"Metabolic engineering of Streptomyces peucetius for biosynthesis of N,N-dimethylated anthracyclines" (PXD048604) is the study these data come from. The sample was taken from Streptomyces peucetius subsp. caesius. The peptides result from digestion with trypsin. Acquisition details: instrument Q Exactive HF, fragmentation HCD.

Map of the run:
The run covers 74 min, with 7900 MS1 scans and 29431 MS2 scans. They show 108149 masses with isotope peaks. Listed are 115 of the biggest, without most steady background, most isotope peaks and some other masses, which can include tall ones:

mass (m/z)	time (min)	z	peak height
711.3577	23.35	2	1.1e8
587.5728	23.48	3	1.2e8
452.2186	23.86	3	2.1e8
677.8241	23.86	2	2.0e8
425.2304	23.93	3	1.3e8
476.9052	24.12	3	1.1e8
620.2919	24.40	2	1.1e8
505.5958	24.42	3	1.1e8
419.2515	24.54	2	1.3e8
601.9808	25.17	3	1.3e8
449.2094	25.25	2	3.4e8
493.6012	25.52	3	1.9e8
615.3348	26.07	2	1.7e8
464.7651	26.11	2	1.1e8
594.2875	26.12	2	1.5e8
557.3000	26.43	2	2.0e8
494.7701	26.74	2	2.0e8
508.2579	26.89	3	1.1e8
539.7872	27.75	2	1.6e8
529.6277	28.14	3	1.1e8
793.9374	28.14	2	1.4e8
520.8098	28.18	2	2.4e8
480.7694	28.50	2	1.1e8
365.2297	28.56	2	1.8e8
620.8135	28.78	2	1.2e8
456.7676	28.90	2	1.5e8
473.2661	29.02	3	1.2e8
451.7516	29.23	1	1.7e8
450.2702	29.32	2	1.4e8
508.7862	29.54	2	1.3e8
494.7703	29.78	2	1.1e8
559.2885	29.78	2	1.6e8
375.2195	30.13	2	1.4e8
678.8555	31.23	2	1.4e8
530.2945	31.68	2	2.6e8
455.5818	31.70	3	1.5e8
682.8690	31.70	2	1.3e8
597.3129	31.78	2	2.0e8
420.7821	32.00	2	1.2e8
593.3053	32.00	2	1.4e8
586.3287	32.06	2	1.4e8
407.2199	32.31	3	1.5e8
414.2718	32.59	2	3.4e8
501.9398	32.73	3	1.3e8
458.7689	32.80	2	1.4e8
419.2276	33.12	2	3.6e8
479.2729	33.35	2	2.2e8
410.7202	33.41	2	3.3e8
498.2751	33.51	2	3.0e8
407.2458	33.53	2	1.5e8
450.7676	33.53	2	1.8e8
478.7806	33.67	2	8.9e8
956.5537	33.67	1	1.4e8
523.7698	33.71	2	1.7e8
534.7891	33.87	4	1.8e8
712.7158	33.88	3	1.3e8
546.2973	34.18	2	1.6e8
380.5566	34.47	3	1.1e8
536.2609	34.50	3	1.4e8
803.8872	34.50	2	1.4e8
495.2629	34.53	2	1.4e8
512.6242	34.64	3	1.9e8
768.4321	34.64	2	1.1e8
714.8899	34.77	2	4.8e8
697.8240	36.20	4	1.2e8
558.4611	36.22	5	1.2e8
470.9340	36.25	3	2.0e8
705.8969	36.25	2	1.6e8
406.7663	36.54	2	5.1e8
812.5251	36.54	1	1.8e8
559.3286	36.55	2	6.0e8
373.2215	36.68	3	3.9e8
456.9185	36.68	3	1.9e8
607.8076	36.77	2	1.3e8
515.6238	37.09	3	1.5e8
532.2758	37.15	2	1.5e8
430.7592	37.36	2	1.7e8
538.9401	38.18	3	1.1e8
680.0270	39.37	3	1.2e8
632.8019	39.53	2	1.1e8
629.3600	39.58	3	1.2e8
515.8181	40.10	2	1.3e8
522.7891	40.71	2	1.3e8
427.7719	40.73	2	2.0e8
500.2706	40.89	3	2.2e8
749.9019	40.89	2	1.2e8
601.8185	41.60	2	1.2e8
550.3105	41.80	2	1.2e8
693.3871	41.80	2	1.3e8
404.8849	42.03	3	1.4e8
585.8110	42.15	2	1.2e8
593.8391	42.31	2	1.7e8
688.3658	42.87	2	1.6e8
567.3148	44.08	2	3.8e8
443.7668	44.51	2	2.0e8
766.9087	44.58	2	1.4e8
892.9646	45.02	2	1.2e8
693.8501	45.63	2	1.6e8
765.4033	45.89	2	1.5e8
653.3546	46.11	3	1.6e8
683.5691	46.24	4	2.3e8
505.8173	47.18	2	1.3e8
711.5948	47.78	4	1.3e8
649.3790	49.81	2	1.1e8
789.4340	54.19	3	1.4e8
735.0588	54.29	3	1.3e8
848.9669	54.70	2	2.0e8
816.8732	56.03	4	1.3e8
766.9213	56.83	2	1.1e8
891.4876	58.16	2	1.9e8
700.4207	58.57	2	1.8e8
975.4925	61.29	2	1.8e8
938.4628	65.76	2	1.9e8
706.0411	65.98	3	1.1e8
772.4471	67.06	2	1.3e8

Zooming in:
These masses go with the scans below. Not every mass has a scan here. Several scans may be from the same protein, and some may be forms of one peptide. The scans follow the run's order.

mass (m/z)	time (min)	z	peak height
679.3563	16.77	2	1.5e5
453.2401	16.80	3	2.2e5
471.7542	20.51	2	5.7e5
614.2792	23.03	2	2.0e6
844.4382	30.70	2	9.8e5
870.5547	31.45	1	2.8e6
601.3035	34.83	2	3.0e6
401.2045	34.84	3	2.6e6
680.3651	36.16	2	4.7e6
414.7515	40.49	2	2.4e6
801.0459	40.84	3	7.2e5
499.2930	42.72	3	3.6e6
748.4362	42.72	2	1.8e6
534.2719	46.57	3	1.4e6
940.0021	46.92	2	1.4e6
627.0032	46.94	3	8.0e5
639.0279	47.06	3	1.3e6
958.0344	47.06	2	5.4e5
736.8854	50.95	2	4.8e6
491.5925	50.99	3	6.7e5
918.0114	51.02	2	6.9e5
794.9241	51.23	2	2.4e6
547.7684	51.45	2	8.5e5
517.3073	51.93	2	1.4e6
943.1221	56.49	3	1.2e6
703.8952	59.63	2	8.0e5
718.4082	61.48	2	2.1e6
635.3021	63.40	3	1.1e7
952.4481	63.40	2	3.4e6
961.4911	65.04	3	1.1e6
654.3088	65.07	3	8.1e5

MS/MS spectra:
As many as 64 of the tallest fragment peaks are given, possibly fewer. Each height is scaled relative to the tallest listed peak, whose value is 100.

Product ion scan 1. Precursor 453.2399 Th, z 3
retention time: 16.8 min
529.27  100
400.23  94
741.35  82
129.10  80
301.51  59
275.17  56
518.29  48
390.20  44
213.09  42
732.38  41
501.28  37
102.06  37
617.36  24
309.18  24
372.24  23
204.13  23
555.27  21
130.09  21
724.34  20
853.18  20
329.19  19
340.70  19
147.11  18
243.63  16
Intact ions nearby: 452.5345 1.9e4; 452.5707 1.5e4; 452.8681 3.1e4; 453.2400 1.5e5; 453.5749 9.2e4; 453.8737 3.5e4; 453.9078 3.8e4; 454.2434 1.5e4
Top hit: RATAEPDVKDAGK
ID confidence: 0.99
Fragment annotation: imm E 102.06, y1-18 129.10, y1-17 130.09, y1 147.11, y2 204.13, internal PD 213.09, y3 275.17, y6^2 309.18, b3 329.19, a4 372.24, y4 390.20, b4 400.23, y5-17 501.28, y5 518.29, b5 529.27, internal PDVKD 555.27, y6 617.36, y7 732.38, b7 741.35

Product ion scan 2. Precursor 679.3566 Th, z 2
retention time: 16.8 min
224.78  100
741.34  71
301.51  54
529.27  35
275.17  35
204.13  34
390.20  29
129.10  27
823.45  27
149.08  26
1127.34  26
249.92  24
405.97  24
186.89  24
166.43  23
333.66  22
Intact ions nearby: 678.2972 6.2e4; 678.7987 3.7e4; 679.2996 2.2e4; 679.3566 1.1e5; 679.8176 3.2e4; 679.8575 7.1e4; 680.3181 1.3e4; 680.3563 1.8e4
The same neutral mass as scan 1, at another charge and at about the same time. The peaks in common include that scan's b5, b7, y2, y3 and y4.
Top hit: RATAEPDVKDAGK
ID confidence: 0.90
Fragment annotation: y1-18 129.10, y2 204.13, y3 275.17, y4 390.20, b5 529.27, b7 741.34

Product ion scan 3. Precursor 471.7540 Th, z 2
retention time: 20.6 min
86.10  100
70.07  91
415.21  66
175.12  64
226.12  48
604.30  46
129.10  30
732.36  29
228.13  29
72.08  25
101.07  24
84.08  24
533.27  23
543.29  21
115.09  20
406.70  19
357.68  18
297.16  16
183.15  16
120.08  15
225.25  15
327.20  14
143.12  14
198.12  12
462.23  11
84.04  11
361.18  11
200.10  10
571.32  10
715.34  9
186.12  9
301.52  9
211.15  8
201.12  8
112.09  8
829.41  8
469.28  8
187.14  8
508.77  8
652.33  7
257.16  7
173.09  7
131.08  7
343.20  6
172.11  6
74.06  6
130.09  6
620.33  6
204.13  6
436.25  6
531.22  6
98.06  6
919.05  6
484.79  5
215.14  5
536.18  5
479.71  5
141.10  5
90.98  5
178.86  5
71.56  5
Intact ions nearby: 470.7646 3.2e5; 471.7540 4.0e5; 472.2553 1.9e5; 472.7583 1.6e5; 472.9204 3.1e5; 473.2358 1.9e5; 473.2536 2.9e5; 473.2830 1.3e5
Top hit: LPQAATADR
ID confidence: 0.99
From: ABC transporter ATP-binding protein/permease (OGH68_30840, A0ABY6IEK2)
Fragment annotation: imm P 70.07, imm T 74.06, imm Q-17 84.04, imm L/I 86.10, imm Q 101.07, imm R-17 112.09, internal QA-28 172.11, internal AT 173.09, y1 175.12, a2 183.15, internal PQ-28 198.12, internal QA 200.10, b2 211.15, internal PQ 226.12, internal PQA 297.16, y7-18^2 357.68, y3 361.18, y8-17^2 406.70, y8^2 415.21, y4 462.23, y5 533.27, y6 604.30, y7-17 715.34, y7 732.36, y8 829.41

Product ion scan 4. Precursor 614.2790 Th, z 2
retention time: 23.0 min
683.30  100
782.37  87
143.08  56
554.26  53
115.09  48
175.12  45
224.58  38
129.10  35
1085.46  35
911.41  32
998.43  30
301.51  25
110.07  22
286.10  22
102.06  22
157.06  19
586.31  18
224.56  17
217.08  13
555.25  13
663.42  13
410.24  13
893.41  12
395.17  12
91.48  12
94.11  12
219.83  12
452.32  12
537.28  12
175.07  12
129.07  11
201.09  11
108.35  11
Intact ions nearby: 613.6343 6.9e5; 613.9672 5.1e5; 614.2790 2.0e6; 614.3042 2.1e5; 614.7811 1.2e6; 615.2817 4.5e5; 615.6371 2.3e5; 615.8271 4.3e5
Top hit: AASSEVESYER
ID confidence: 0.99
From: histidine kinase (OGH68_26225, A0ABY6IC99)
Fragment annotation: imm E 102.06, a2 115.09, b2 143.08, internal SS-18 157.06, internal SS 175.07, y1 175.12, internal SE 217.08, y4 554.26, y5 683.30, y6 782.37, y7-18 893.41, y7 911.41, y8 998.43, y9 1085.46

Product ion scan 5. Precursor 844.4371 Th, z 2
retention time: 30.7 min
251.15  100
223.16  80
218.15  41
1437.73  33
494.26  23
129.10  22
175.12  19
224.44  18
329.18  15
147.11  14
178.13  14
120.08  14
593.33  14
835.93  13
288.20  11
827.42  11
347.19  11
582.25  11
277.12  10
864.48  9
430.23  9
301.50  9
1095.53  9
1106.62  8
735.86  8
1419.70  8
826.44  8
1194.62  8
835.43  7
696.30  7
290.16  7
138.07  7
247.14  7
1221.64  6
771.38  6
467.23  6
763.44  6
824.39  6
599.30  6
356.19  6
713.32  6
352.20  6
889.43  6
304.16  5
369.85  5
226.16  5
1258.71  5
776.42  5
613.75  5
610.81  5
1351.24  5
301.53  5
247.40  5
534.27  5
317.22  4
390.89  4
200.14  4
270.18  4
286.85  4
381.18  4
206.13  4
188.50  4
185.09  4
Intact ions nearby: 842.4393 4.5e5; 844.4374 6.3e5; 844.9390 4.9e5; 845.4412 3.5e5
Top hit: none found

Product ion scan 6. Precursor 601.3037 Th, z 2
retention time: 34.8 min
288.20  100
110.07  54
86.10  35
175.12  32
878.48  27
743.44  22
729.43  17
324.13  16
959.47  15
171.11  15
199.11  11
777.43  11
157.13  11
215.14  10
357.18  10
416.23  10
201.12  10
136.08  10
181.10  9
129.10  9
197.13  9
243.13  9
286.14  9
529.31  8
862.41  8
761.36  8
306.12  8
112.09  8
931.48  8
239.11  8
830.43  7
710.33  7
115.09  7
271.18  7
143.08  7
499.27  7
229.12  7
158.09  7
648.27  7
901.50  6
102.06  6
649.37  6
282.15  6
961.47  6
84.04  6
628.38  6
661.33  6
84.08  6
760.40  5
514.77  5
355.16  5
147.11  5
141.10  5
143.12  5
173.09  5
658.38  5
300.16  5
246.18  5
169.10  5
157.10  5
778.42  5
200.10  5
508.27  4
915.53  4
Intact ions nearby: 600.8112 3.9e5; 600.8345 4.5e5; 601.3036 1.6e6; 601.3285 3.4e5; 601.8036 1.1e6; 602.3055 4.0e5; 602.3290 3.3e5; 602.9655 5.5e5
Top hit: DAHTQFVDLR
ID confidence: 0.99
Fragment annotation: imm Q-17 84.04, imm L/I 86.10, imm H 110.07, imm R-17 112.09, y1-17 158.09, y1 175.12, internal DL-28 201.12, internal DL 229.12, internal HT 239.11, y2-17 271.18, y2 288.20, b3-18 306.12, b3 324.13, y8-18^2 499.27, y8^2 508.27, y5 649.37, y6-17 760.40, y6 777.43, y7 878.48
Probable co-eluting peptide: VGESVTVLPSGR (2+), giving b2 157.10, b3 286.14, y4 416.23, y5 529.31, y6 628.38, y7 729.43

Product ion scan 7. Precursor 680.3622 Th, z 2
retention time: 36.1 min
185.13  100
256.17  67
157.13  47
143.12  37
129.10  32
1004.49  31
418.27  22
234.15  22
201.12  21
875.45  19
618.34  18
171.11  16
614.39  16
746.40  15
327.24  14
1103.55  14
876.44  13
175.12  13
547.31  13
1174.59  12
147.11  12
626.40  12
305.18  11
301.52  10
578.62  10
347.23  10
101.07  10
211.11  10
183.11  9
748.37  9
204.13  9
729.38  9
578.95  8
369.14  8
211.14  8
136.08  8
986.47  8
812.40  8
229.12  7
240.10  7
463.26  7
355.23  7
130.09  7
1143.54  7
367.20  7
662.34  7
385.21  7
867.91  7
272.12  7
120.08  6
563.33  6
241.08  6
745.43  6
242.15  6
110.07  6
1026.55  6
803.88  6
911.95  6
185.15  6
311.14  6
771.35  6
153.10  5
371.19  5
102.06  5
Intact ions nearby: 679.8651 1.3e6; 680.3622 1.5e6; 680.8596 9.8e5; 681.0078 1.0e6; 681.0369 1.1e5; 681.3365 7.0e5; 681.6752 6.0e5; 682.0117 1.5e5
Top hit: none found

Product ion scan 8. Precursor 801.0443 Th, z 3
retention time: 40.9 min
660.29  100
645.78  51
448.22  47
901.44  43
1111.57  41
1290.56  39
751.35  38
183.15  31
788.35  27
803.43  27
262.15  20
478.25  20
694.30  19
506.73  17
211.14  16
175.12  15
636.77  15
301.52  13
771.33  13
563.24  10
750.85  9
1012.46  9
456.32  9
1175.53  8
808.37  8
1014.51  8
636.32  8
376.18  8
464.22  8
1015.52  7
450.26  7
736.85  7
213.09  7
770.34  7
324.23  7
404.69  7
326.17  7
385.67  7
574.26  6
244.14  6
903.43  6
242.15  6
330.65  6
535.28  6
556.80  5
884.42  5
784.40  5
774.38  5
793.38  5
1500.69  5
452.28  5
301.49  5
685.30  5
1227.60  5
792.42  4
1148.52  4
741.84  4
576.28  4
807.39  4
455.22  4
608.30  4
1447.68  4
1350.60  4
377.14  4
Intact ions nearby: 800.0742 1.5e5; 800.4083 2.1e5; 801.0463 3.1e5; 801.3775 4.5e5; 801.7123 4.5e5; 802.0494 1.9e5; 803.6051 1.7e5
Top hit: RSPHGTN[Deamidated]GFGYDPILQPDGESR
ID confidence: 0.99
Fragment annotation: y1 175.12, internal PI-28 183.15, internal PI 211.14, internal DP 213.09, internal LQ 242.15, b2 244.14, y2 262.15, internal PIL 324.23, internal DPI 326.17, y6^2 330.65, b7^2 376.18, internal N[Deamidated]GFG 377.14, y7-18^2 385.67, b8^2 404.69, y4 448.22, a4 450.26, b4 478.25, b10^2 506.73, b5 535.28, y5 563.24, b6 636.32, b12-18^2 636.77, b12^2 645.78, y6 660.29, b13-18^2 685.30, b13^2 694.30, b14-18^2 741.84, b14^2 750.85, b7 751.35, y7-18 770.34, y7-17 771.33, y7 788.35, b15^2 807.39, b8 808.37, y8-17 884.42, y8 901.44, b10 1012.46, y10 1111.57, b11 1175.53, b12 1290.56, b14 1500.69

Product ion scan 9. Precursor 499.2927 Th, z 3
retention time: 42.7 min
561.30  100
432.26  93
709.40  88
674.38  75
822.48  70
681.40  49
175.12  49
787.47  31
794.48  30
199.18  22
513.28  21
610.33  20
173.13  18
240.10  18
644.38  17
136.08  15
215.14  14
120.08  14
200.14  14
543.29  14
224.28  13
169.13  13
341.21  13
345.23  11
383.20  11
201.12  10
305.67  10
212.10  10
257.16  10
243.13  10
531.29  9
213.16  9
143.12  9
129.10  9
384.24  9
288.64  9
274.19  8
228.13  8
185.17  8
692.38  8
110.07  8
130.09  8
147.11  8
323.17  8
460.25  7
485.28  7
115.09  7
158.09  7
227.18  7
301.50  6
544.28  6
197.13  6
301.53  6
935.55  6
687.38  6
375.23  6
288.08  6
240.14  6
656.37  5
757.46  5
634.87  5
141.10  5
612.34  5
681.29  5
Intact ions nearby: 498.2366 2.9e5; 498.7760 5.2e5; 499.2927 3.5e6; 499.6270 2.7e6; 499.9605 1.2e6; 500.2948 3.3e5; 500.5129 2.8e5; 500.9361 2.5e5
Top hit: NLREPVLLEGTVR
ID confidence: 0.99
Fragment annotation: y1-17 158.09, internal PV-28 169.13, internal TV-28 173.13, y1 175.12, internal VL-28 185.17, internal PV 197.13, internal LL-28 199.18, a2 200.14, internal TV 201.12, internal VL 213.16, internal LE-28 215.14, internal LL 227.18, b2 228.13, internal LE 243.13, y2-17 257.16, y2 274.19, b5^2 305.67, y3 375.23, internal REP 383.20, b3 384.24, y4 432.26, a4 485.28, b4 513.28, y5-18 543.29, y5 561.30, b5 610.33, y11^2 634.87, y6-18 656.37, y6 674.38, a6 681.40, b6-17 692.38, b6 709.40, y7 787.47, a7 794.48, b7 822.48

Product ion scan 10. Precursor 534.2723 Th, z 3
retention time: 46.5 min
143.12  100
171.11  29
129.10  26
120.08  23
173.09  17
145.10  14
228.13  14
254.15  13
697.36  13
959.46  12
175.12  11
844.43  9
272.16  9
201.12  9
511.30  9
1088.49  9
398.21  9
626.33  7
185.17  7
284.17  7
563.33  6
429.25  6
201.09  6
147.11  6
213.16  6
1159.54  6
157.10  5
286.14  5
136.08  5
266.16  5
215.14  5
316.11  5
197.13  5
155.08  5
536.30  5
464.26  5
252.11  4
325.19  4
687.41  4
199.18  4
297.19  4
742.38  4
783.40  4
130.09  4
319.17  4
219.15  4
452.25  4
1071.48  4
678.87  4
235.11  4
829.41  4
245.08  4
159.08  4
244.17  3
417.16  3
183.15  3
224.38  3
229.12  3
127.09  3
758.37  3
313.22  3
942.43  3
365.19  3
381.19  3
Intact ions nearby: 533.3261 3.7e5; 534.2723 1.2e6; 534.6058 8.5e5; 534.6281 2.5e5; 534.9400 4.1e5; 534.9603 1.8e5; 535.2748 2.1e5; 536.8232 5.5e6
Top hit: GIGLTAEDFADINHK
ID confidence: 0.99
From: histidine kinase (OGH68_26225, A0ABY6IC99)
Fragment annotation: imm F 120.08, y1-18 129.10, y1-17 130.09, a2 143.12, internal TA-28 145.10, y1 147.11, internal TA-18 155.08, b2 171.11, internal TA 173.09, internal LT-18 197.13, internal AE 201.09, internal DI-28 201.12, internal LT 215.14, b3 228.13, internal DI 229.12, internal ED 245.08, internal NH 252.11, internal GLT-18 254.15, y2-18 266.16, internal GLT 272.16, y2 284.17, internal AED 316.11, internal INH 365.19, y3-17 381.19, y3 398.21, internal TAED 417.16, y4 511.30, y5 626.33, y6 697.36, y7 844.43, y8-17 942.43, y8 959.46, y9-17 1071.48, y9 1088.49, y10 1159.54

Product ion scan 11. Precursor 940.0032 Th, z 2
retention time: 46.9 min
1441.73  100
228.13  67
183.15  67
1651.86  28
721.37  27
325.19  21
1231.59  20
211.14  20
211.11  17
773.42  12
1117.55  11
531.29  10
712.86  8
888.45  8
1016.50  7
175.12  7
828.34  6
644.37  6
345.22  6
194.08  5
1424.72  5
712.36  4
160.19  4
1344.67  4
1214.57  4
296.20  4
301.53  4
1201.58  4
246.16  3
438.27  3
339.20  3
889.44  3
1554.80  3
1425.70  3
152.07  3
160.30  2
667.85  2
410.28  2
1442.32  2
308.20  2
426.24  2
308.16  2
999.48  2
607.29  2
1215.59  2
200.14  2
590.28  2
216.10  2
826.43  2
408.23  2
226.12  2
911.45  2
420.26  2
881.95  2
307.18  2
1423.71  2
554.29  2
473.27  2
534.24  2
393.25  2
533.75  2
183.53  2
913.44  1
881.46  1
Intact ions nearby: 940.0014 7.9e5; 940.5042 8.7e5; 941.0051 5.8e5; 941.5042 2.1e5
Top hit: VQPIPINTQDEIGEVAR
ID confidence: 0.99
From: histidine kinase (OGH68_26225, A0ABY6IC99)
Fragment annotation: y1 175.12, internal PI-28 183.15, a2 200.14, b2-17 211.11, internal PI 211.14, internal NT 216.10, internal QP 226.12, b2 228.13, y2 246.16, b3-18 307.18, b3-17 308.16, internal PIP 308.20, b3 325.19, internal QPI 339.20, y3 345.22, a4 410.28, b4-18 420.26, internal PINT 426.24, b4 438.27, y5 531.29, internal PINTQ 554.29, y11-18^2 607.29, y6 644.37, y13-18^2 712.36, y13-17^2 712.86, y13^2 721.37, y7 773.42, y15^2 826.43, y16-18^2 881.46, y16-17^2 881.95, y8 888.45, y9-17 999.48, y9 1016.50, y10 1117.55, y11-17 1214.57, y11 1231.59, y12 1344.67, y13-18 1423.71, y13 1441.73, y14 1554.80, y15 1651.86

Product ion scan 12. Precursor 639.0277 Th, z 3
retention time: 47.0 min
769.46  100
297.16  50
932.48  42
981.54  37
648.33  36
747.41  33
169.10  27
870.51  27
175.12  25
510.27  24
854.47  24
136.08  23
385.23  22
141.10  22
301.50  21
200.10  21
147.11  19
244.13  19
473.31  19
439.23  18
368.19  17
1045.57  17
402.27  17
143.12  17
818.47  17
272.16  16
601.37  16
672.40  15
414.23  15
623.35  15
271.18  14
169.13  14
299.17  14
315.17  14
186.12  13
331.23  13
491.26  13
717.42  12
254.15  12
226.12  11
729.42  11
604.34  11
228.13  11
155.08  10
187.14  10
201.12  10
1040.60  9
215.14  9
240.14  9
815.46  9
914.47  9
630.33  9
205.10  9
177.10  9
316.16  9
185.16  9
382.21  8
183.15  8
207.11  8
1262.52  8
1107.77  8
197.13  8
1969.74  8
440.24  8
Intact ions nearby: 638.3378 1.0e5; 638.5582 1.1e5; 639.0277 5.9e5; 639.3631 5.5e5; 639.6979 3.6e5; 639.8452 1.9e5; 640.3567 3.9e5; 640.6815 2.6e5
Top hit: KGEVSFVQGLTPAQAAALK
ID confidence: 0.99
Fragment annotation: y1 147.11, b2-17 169.10, b2 186.12, internal LT-28 187.14, internal LT-18 197.13, internal AQ 200.10, internal LT 215.14, internal VQ 228.13, internal GLT-18 254.15, internal GLT 272.16, b3-18 297.16, internal QGL 299.17, b3 315.17, y3 331.23, internal PAQA 368.19, y8^2 385.23, y4 402.27, b4 414.23, internal PAQAA 439.23, y5 473.31, internal PAQAAA 510.27, y6 601.37, b6-18 630.33, b6 648.33, y7 672.40, b7 747.41, y8 769.46, y9 870.51, b9-18 914.47, b9 932.48, y11 1040.60, b10 1045.57

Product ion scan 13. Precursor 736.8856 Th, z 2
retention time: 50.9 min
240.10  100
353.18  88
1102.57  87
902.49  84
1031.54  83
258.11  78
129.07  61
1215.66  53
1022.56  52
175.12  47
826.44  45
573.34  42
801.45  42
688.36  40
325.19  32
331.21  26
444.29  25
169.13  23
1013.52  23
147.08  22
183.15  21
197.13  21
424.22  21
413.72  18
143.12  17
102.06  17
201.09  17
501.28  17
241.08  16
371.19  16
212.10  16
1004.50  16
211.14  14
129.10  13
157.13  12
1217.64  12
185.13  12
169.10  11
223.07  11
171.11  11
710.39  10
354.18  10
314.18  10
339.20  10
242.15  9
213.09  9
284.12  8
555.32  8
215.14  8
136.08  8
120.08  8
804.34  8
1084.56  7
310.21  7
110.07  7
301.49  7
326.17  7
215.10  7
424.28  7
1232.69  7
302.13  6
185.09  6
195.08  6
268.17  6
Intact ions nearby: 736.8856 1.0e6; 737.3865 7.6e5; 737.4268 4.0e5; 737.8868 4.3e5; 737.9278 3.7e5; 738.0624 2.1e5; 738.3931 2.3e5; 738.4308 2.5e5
Top hit: EQLAETLDEIGVR
ID confidence: 0.99
Fragment annotation: a1 102.06, internal IG-28 143.12, internal LA-28 157.13, internal IG 171.11, y1 175.12, internal LA 185.13, internal TL-18 197.13, internal AE 201.09, internal TL 215.14, b2-18 240.10, internal QL 242.15, b2 258.11, internal AET-18 284.12, internal AET 302.13, y3 331.21, b3-18 353.18, b3 371.19, b4-18 424.22, y4 444.29, y5-18 555.32, y5 573.34, y6 688.36, y7 801.45, y8 902.49, y9-18 1013.52, y9 1031.54, y10-18 1084.56, y10 1102.57, y11 1215.66

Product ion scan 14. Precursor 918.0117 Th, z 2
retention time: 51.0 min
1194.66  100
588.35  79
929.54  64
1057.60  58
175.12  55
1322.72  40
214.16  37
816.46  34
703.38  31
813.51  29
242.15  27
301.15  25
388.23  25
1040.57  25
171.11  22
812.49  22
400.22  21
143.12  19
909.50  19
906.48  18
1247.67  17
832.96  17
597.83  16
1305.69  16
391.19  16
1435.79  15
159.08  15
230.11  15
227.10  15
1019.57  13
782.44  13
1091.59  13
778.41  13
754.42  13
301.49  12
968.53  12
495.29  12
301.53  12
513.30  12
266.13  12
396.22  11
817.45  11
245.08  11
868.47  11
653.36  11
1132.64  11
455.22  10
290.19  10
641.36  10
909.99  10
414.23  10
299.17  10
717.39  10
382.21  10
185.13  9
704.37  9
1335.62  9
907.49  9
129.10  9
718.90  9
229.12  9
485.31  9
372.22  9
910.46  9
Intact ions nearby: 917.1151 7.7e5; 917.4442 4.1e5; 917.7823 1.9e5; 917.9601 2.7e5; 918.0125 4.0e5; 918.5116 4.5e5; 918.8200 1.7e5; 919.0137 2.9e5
Top hit: VATGALQHQLLDSIGGVR
ID confidence: 0.99
From: ABC transporter ATP-binding protein/permease (OGH68_30840, A0ABY6IEK2)
Fragment annotation: a2 143.12, internal TG 159.08, b2 171.11, y1 175.12, internal AL 185.13, internal LQ-28 214.16, internal LD 229.12, internal ATG 230.11, internal LQ 242.15, internal QH 266.13, internal ATGA 301.15, a5 372.22, b5-18 382.21, y4 388.23, b5 400.22, a6 485.31, b6-18 495.29, b6 513.30, y6 588.35, y11^2 597.83, b7 641.36, y12-17^2 653.36, y7 703.38, b8 778.41, y15^2 782.44, y8 816.46, y16^2 832.96, y17^2 868.47, b9 906.48, parent-17^2 909.50, y9 929.54, b10 1019.57, y10-17 1040.57, y10 1057.60, b11 1132.64, y11 1194.66, b12 1247.67, y12-17 1305.69, y12 1322.72, y13 1435.79

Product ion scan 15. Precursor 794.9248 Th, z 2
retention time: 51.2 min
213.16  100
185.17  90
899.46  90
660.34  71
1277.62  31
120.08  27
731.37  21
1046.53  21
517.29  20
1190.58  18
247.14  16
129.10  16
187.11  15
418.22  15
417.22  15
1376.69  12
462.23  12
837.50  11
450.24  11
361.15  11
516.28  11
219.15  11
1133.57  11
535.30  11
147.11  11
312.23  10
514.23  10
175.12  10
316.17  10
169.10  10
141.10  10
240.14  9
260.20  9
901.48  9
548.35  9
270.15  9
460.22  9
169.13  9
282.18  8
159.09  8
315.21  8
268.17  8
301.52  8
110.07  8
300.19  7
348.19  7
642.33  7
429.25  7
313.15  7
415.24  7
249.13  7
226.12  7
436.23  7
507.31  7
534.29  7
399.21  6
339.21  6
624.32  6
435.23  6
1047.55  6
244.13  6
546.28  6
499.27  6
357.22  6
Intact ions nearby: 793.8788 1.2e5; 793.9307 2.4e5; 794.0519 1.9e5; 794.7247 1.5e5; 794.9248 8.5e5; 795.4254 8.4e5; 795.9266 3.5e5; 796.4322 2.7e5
Top hit: VLVSGSFPAAPTWEK
ID confidence: 0.99
Fragment annotation: imm F 120.08, y1-18 129.10, internal PA-28 141.10, y1 147.11, imm W 159.09, internal PA 169.10, a2 185.17, internal VS 187.11, b2 213.16, internal VSG-18 226.12, internal PAA 240.14, internal VSG 244.13, internal LVS-18 282.18, internal LVS 300.19, b3 312.23, internal LVSG 357.22, y8^2 450.24, y3 462.23, internal PTWE 514.23, internal PAAPTW 624.32, y5 660.34, y6 731.37, y8 899.46, y9 1046.53, y10 1133.57, y11 1190.58, y12 1277.62, y13 1376.69

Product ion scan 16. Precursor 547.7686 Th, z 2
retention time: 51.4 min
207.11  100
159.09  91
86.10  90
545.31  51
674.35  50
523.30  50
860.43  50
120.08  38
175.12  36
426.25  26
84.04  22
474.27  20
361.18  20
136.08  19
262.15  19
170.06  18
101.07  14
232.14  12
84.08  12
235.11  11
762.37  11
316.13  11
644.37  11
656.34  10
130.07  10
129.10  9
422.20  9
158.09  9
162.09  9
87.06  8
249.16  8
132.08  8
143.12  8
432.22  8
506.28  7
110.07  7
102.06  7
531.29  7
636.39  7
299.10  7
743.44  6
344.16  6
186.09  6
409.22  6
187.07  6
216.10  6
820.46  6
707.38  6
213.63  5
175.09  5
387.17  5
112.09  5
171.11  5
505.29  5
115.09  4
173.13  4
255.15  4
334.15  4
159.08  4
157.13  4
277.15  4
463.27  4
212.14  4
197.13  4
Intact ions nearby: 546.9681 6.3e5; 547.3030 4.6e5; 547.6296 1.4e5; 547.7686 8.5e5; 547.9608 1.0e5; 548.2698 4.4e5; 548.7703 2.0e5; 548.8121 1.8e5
Top hit: SFWEALGER
ID confidence: 0.99
Fragment annotation: imm E-18 84.04, imm L/I 86.10, imm E 102.06, imm R-17 112.09, imm F 120.08, internal LG-28 143.12, y1-17 158.09, internal GE-28 159.08, imm W 159.09, internal LG 171.11, y1 175.12, internal GE 187.07, a2 207.11, b2 235.11, internal WE 316.13, y3-17 344.16, y3 361.18, internal WEA 387.17, y7-17^2 422.20, y4 474.27, y5 545.31, y6-18 656.34, y6 674.35, y7 860.43
Probable co-eluting peptide: KLDFEEIQIPPGPR (3+), giving y4 426.25, y5 523.30, y6 636.39, b6 762.37

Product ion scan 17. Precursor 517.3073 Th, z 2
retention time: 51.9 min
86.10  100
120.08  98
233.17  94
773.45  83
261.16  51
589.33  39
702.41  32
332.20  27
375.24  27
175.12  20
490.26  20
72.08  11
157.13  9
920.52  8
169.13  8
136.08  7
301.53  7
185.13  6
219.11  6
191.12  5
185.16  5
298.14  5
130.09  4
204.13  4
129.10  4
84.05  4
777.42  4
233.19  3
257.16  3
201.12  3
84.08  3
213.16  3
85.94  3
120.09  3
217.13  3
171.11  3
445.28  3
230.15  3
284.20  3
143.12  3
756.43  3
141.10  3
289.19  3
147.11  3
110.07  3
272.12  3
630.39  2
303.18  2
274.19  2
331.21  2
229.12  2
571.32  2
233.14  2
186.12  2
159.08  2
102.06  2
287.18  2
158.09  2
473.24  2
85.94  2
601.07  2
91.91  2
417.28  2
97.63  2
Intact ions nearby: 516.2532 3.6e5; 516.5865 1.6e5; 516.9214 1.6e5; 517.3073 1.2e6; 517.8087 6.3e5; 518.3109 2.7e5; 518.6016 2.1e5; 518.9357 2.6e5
Top hit: LFALVDTVR
ID confidence: 0.99
Fragment annotation: imm V 72.08, imm L/I 86.10, imm F 120.08, internal AL-28 157.13, y1-17 158.09, y1 175.12, internal AL 185.13, internal LV-28 185.16, internal FA-28 191.12, internal TV 201.12, internal LV 213.16, internal FA 219.11, a2 233.17, y2-17 257.16, b2 261.16, y2 274.19, internal ALV 284.20, b3 332.20, y3 375.24, a4 417.28, b4 445.28, y4-17 473.24, y4 490.26, y5-18 571.32, y5 589.33, y6 702.41, y7-17 756.43, y7 773.45, y8 920.52

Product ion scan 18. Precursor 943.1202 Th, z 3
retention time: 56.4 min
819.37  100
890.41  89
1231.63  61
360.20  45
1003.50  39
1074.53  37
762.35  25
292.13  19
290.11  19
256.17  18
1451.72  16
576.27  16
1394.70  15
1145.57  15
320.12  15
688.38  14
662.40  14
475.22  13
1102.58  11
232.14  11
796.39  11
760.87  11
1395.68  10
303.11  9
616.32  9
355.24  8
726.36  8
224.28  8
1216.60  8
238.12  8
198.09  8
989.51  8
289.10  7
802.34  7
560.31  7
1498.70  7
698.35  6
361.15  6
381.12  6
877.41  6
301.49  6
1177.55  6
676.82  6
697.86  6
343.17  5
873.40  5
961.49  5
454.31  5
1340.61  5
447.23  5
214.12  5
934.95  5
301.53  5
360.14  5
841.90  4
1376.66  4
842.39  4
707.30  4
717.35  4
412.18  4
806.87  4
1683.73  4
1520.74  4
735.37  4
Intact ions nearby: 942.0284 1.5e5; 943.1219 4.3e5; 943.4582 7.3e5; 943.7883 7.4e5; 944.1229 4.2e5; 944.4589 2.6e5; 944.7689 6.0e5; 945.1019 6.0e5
Top hit: ALAVVAHPDDLEYGC[Carbamidomethyl]AAAIAGWTDQGR
ID confidence: 0.99
Fragment annotation: internal AAA 214.12, y2 232.14, y4^2 238.12, b3 256.17, internal GC[Carbamidomethyl]A 289.10, internal C[Carbamidomethyl]AA 303.11, y3-17 343.17, b4 355.24, y3 360.20, internal YGC[Carbamidomethyl] 381.12, b5 454.31, y4 475.22, y5 576.27, b12^2 616.32, b7 662.40, b13^2 697.86, b14-18^2 717.35, b14^2 726.36, y6 762.35, y7-17 802.34, y7 819.37, b16^2 841.90, b17^2 877.41, y8 890.41, b10 989.51, y9 1003.50, y10 1074.53, b11 1102.58, y11 1145.57, y12 1216.60, b12 1231.63, b13 1394.70, b14 1451.72

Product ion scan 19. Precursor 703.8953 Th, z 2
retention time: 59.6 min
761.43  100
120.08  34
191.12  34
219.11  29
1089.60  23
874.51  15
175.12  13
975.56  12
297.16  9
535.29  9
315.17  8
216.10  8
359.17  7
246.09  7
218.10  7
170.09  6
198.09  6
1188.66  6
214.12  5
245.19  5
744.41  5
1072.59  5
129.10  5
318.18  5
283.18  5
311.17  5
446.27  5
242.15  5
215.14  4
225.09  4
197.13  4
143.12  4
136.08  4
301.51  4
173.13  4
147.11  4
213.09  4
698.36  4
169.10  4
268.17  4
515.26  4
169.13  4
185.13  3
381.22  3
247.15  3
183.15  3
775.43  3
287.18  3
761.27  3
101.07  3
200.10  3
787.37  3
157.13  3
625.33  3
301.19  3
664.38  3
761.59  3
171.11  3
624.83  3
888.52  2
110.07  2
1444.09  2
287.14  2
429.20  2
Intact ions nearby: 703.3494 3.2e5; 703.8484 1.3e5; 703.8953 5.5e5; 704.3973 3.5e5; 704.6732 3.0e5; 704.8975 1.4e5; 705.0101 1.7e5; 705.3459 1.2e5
Top hit: AFVNTLPFATGIR
ID confidence: 0.99
From: PrgI family protein (OGH68_17170, A0ABY6I874)
Fragment annotation: imm F 120.08, internal GI-28 143.12, internal GI 171.11, y1 175.12, a2 191.12, internal TL-18 197.13, internal NT-18 198.09, internal VN 214.12, internal TL 215.14, internal NT 216.10, b2 219.11, internal FV 247.15, internal VNT-18 297.16, internal VNT 315.17, b3 318.18, y7^2 381.22, y4 446.27, b5-18 515.26, y6 664.38, y7-17 744.41, y7 761.43, y8 874.51, y9 975.56, y10-17 1072.59, y10 1089.60

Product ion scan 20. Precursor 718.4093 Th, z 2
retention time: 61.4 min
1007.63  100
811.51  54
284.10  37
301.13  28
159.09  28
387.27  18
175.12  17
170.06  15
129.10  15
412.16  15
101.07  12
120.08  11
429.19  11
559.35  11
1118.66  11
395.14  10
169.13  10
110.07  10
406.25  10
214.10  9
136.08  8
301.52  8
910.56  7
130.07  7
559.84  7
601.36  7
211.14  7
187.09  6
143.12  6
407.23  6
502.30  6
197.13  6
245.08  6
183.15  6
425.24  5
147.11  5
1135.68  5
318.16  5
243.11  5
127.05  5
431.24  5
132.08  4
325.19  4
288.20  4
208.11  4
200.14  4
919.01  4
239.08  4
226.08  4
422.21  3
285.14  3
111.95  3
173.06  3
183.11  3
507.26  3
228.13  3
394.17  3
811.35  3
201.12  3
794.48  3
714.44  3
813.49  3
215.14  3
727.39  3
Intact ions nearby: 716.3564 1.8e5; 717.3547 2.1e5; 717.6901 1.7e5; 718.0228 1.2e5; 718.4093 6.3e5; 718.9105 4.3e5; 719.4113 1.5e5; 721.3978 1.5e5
Top hit: WNQPVPLVDVLR
ID confidence: 0.99
From: histidine kinase (OGH68_26225, A0ABY6IC99)
Fragment annotation: imm Q 101.07, imm W 159.09, internal PV-28 169.13, y1 175.12, internal PL-28 183.15, internal PV 197.13, internal PL 211.14, internal NQ 243.11, b2-17 284.10, y2 288.20, b2 301.13, internal QPV 325.19, y3 387.27, y7^2 406.25, b3-17 412.16, internal PLVD 425.24, b3 429.19, y4 502.30, y10-18^2 559.35, y10-17^2 559.84, y5 601.36, y6 714.44, y7-17 794.48, y7 811.51, y8 910.56, y9 1007.63, y10-17 1118.66, y10 1135.68

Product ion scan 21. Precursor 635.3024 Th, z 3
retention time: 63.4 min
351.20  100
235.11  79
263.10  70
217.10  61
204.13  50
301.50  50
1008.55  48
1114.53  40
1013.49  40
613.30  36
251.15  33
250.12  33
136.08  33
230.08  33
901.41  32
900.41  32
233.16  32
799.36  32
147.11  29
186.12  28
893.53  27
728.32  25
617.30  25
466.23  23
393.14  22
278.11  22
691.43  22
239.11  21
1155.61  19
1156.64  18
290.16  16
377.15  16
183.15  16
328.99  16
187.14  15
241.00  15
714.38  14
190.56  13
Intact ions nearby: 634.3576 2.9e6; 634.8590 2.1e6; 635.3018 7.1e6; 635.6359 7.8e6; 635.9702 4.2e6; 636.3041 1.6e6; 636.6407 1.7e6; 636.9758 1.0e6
Top hit: FDNYLHTLTADFDFGK
ID confidence: 0.99
Fragment annotation: imm Y 136.08, y1 147.11, y2-18 186.12, y2 204.13, internal DN 230.08, a2 235.11, internal HT 239.11, internal NY-28 250.12, internal LH 251.15, b2 263.10, internal NY 278.11, y3 351.20, b3 377.15, internal DNY 393.14, y4 466.23, y5 613.30, y11-18^2 617.30, y6 728.32, y7 799.36, y8 900.41, y8 isotope 901.41, y9 1013.49, y10 1114.53

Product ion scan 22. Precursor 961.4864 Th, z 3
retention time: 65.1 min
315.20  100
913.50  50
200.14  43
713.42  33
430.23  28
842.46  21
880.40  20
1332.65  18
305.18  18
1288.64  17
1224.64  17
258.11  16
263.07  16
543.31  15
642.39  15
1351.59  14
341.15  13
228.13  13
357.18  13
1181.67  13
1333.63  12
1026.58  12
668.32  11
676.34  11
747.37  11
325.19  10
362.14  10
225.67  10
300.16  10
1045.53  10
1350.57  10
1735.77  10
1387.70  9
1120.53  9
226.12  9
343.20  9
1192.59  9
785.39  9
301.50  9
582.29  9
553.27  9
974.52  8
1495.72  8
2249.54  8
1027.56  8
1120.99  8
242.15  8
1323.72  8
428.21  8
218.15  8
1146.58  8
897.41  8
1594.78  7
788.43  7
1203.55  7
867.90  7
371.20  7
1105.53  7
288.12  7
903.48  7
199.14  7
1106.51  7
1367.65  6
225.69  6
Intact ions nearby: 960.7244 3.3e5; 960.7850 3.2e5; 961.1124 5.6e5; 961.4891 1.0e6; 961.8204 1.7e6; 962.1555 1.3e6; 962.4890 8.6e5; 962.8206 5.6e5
Top hit: no reliable match

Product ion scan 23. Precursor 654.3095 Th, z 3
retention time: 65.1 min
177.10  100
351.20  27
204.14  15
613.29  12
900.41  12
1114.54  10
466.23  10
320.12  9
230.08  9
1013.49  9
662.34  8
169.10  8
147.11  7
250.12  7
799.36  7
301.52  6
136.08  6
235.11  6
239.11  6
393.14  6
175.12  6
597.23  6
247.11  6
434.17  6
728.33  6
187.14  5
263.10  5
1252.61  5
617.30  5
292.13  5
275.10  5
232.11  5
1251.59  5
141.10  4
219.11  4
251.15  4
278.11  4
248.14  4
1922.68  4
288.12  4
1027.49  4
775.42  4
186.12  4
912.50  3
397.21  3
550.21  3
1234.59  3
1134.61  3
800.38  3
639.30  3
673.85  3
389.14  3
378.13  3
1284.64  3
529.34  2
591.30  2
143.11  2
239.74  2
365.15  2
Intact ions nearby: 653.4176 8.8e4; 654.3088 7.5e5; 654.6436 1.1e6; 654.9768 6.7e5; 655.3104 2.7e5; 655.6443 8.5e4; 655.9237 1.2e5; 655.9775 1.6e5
Compared with scan 21, this peptide measures about 57.02 Da heavier. Shared peaks include that scan's y3, y4, y5, y6, y7, y8, y9 and y10. Shifted by that mass: scan 21's b2 to 320.12, b3 to 434.17.
Top hit: [Carbamidomethyl]-FDNYLHTLTADFDFGK
ID confidence: 0.70
Fragment annotation: imm Y 136.08, y1 147.11, a1 177.10, y2-18 186.12, y2 204.14, internal DN 230.08, internal DF-28 235.11, internal HT 239.11, internal NY-28 250.12, internal LH 251.15, internal DF 263.10, internal NY 278.11, internal TAD 288.12, a2 292.13, b2 320.12, y3 351.20, internal DFD 378.13, internal DNY 393.14, b3 434.17, y4 466.23, b4 597.23, y5 613.29, b10^2 617.30, y12-18^2 673.85, y6 728.33, y7 799.36, y8 900.41, y9 1013.49, y10 1114.54, y11-17 1234.59, y11 1251.59, y11 isotope 1252.61

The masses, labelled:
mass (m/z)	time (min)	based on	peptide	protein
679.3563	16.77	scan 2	RATAEPDVKDAGK	-
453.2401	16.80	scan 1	RATAEPDVKDAGK	-
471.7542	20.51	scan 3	LPQAATADR	ABC transporter ATP-binding protein/permease (A0ABY6IEK2)
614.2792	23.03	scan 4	AASSEVESYER	histidine kinase (A0ABY6IC99)
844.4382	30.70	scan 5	unknown	-
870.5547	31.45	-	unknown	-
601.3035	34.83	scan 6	DAHTQFVDLR	-
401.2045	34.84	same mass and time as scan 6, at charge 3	DAHTQFVDLR	-
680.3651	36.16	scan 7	unknown	-
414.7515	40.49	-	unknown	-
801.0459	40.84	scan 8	RSPHGTN[Deamidated]GFGYDPILQPDGESR	-
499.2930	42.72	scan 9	NLREPVLLEGTVR	-
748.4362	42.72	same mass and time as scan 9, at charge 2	NLREPVLLEGTVR	-
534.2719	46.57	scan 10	GIGLTAEDFADINHK	histidine kinase (A0ABY6IC99)
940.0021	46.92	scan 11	VQPIPINTQDEIGEVAR	histidine kinase (A0ABY6IC99)
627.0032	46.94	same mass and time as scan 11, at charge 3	VQPIPINTQDEIGEVAR	histidine kinase (A0ABY6IC99)
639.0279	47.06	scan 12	KGEVSFVQGLTPAQAAALK	-
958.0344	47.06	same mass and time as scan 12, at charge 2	KGEVSFVQGLTPAQAAALK	-
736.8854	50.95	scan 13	EQLAETLDEIGVR	-
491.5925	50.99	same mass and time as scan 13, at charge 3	EQLAETLDEIGVR	-
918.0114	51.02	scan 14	VATGALQHQLLDSIGGVR	ABC transporter ATP-binding protein/permease (A0ABY6IEK2)
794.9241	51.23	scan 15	VLVSGSFPAAPTWEK	-
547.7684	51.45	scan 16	SFWEALGER	-
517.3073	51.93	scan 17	LFALVDTVR	-
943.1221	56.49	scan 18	ALAVVAHPDDLEYGC[Carbamidomethyl]AAAIAGWTDQGR	-
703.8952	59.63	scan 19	AFVNTLPFATGIR	PrgI family protein (A0ABY6I874)
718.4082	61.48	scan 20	WNQPVPLVDVLR	histidine kinase (A0ABY6IC99)
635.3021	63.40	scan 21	FDNYLHTLTADFDFGK	-
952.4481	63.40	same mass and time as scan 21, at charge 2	FDNYLHTLTADFDFGK	-
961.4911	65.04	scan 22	unknown	-
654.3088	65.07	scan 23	[Carbamidomethyl]-FDNYLHTLTADFDFGK (uncertain)	-

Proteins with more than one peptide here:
- Scans 3 and 14: 2 peptides of ABC transporter ATP-binding protein/permease (OGH68_30840, A0ABY6IEK2). These scans cover residues 208-225 and 546-554 of its 613 residues.
- Scans 4, 10, 11 and 20: 4 peptides of histidine kinase (OGH68_26225, A0ABY6IC99). These scans cover residues 451-467, 557-579 and 639-653 of its 1093 residues.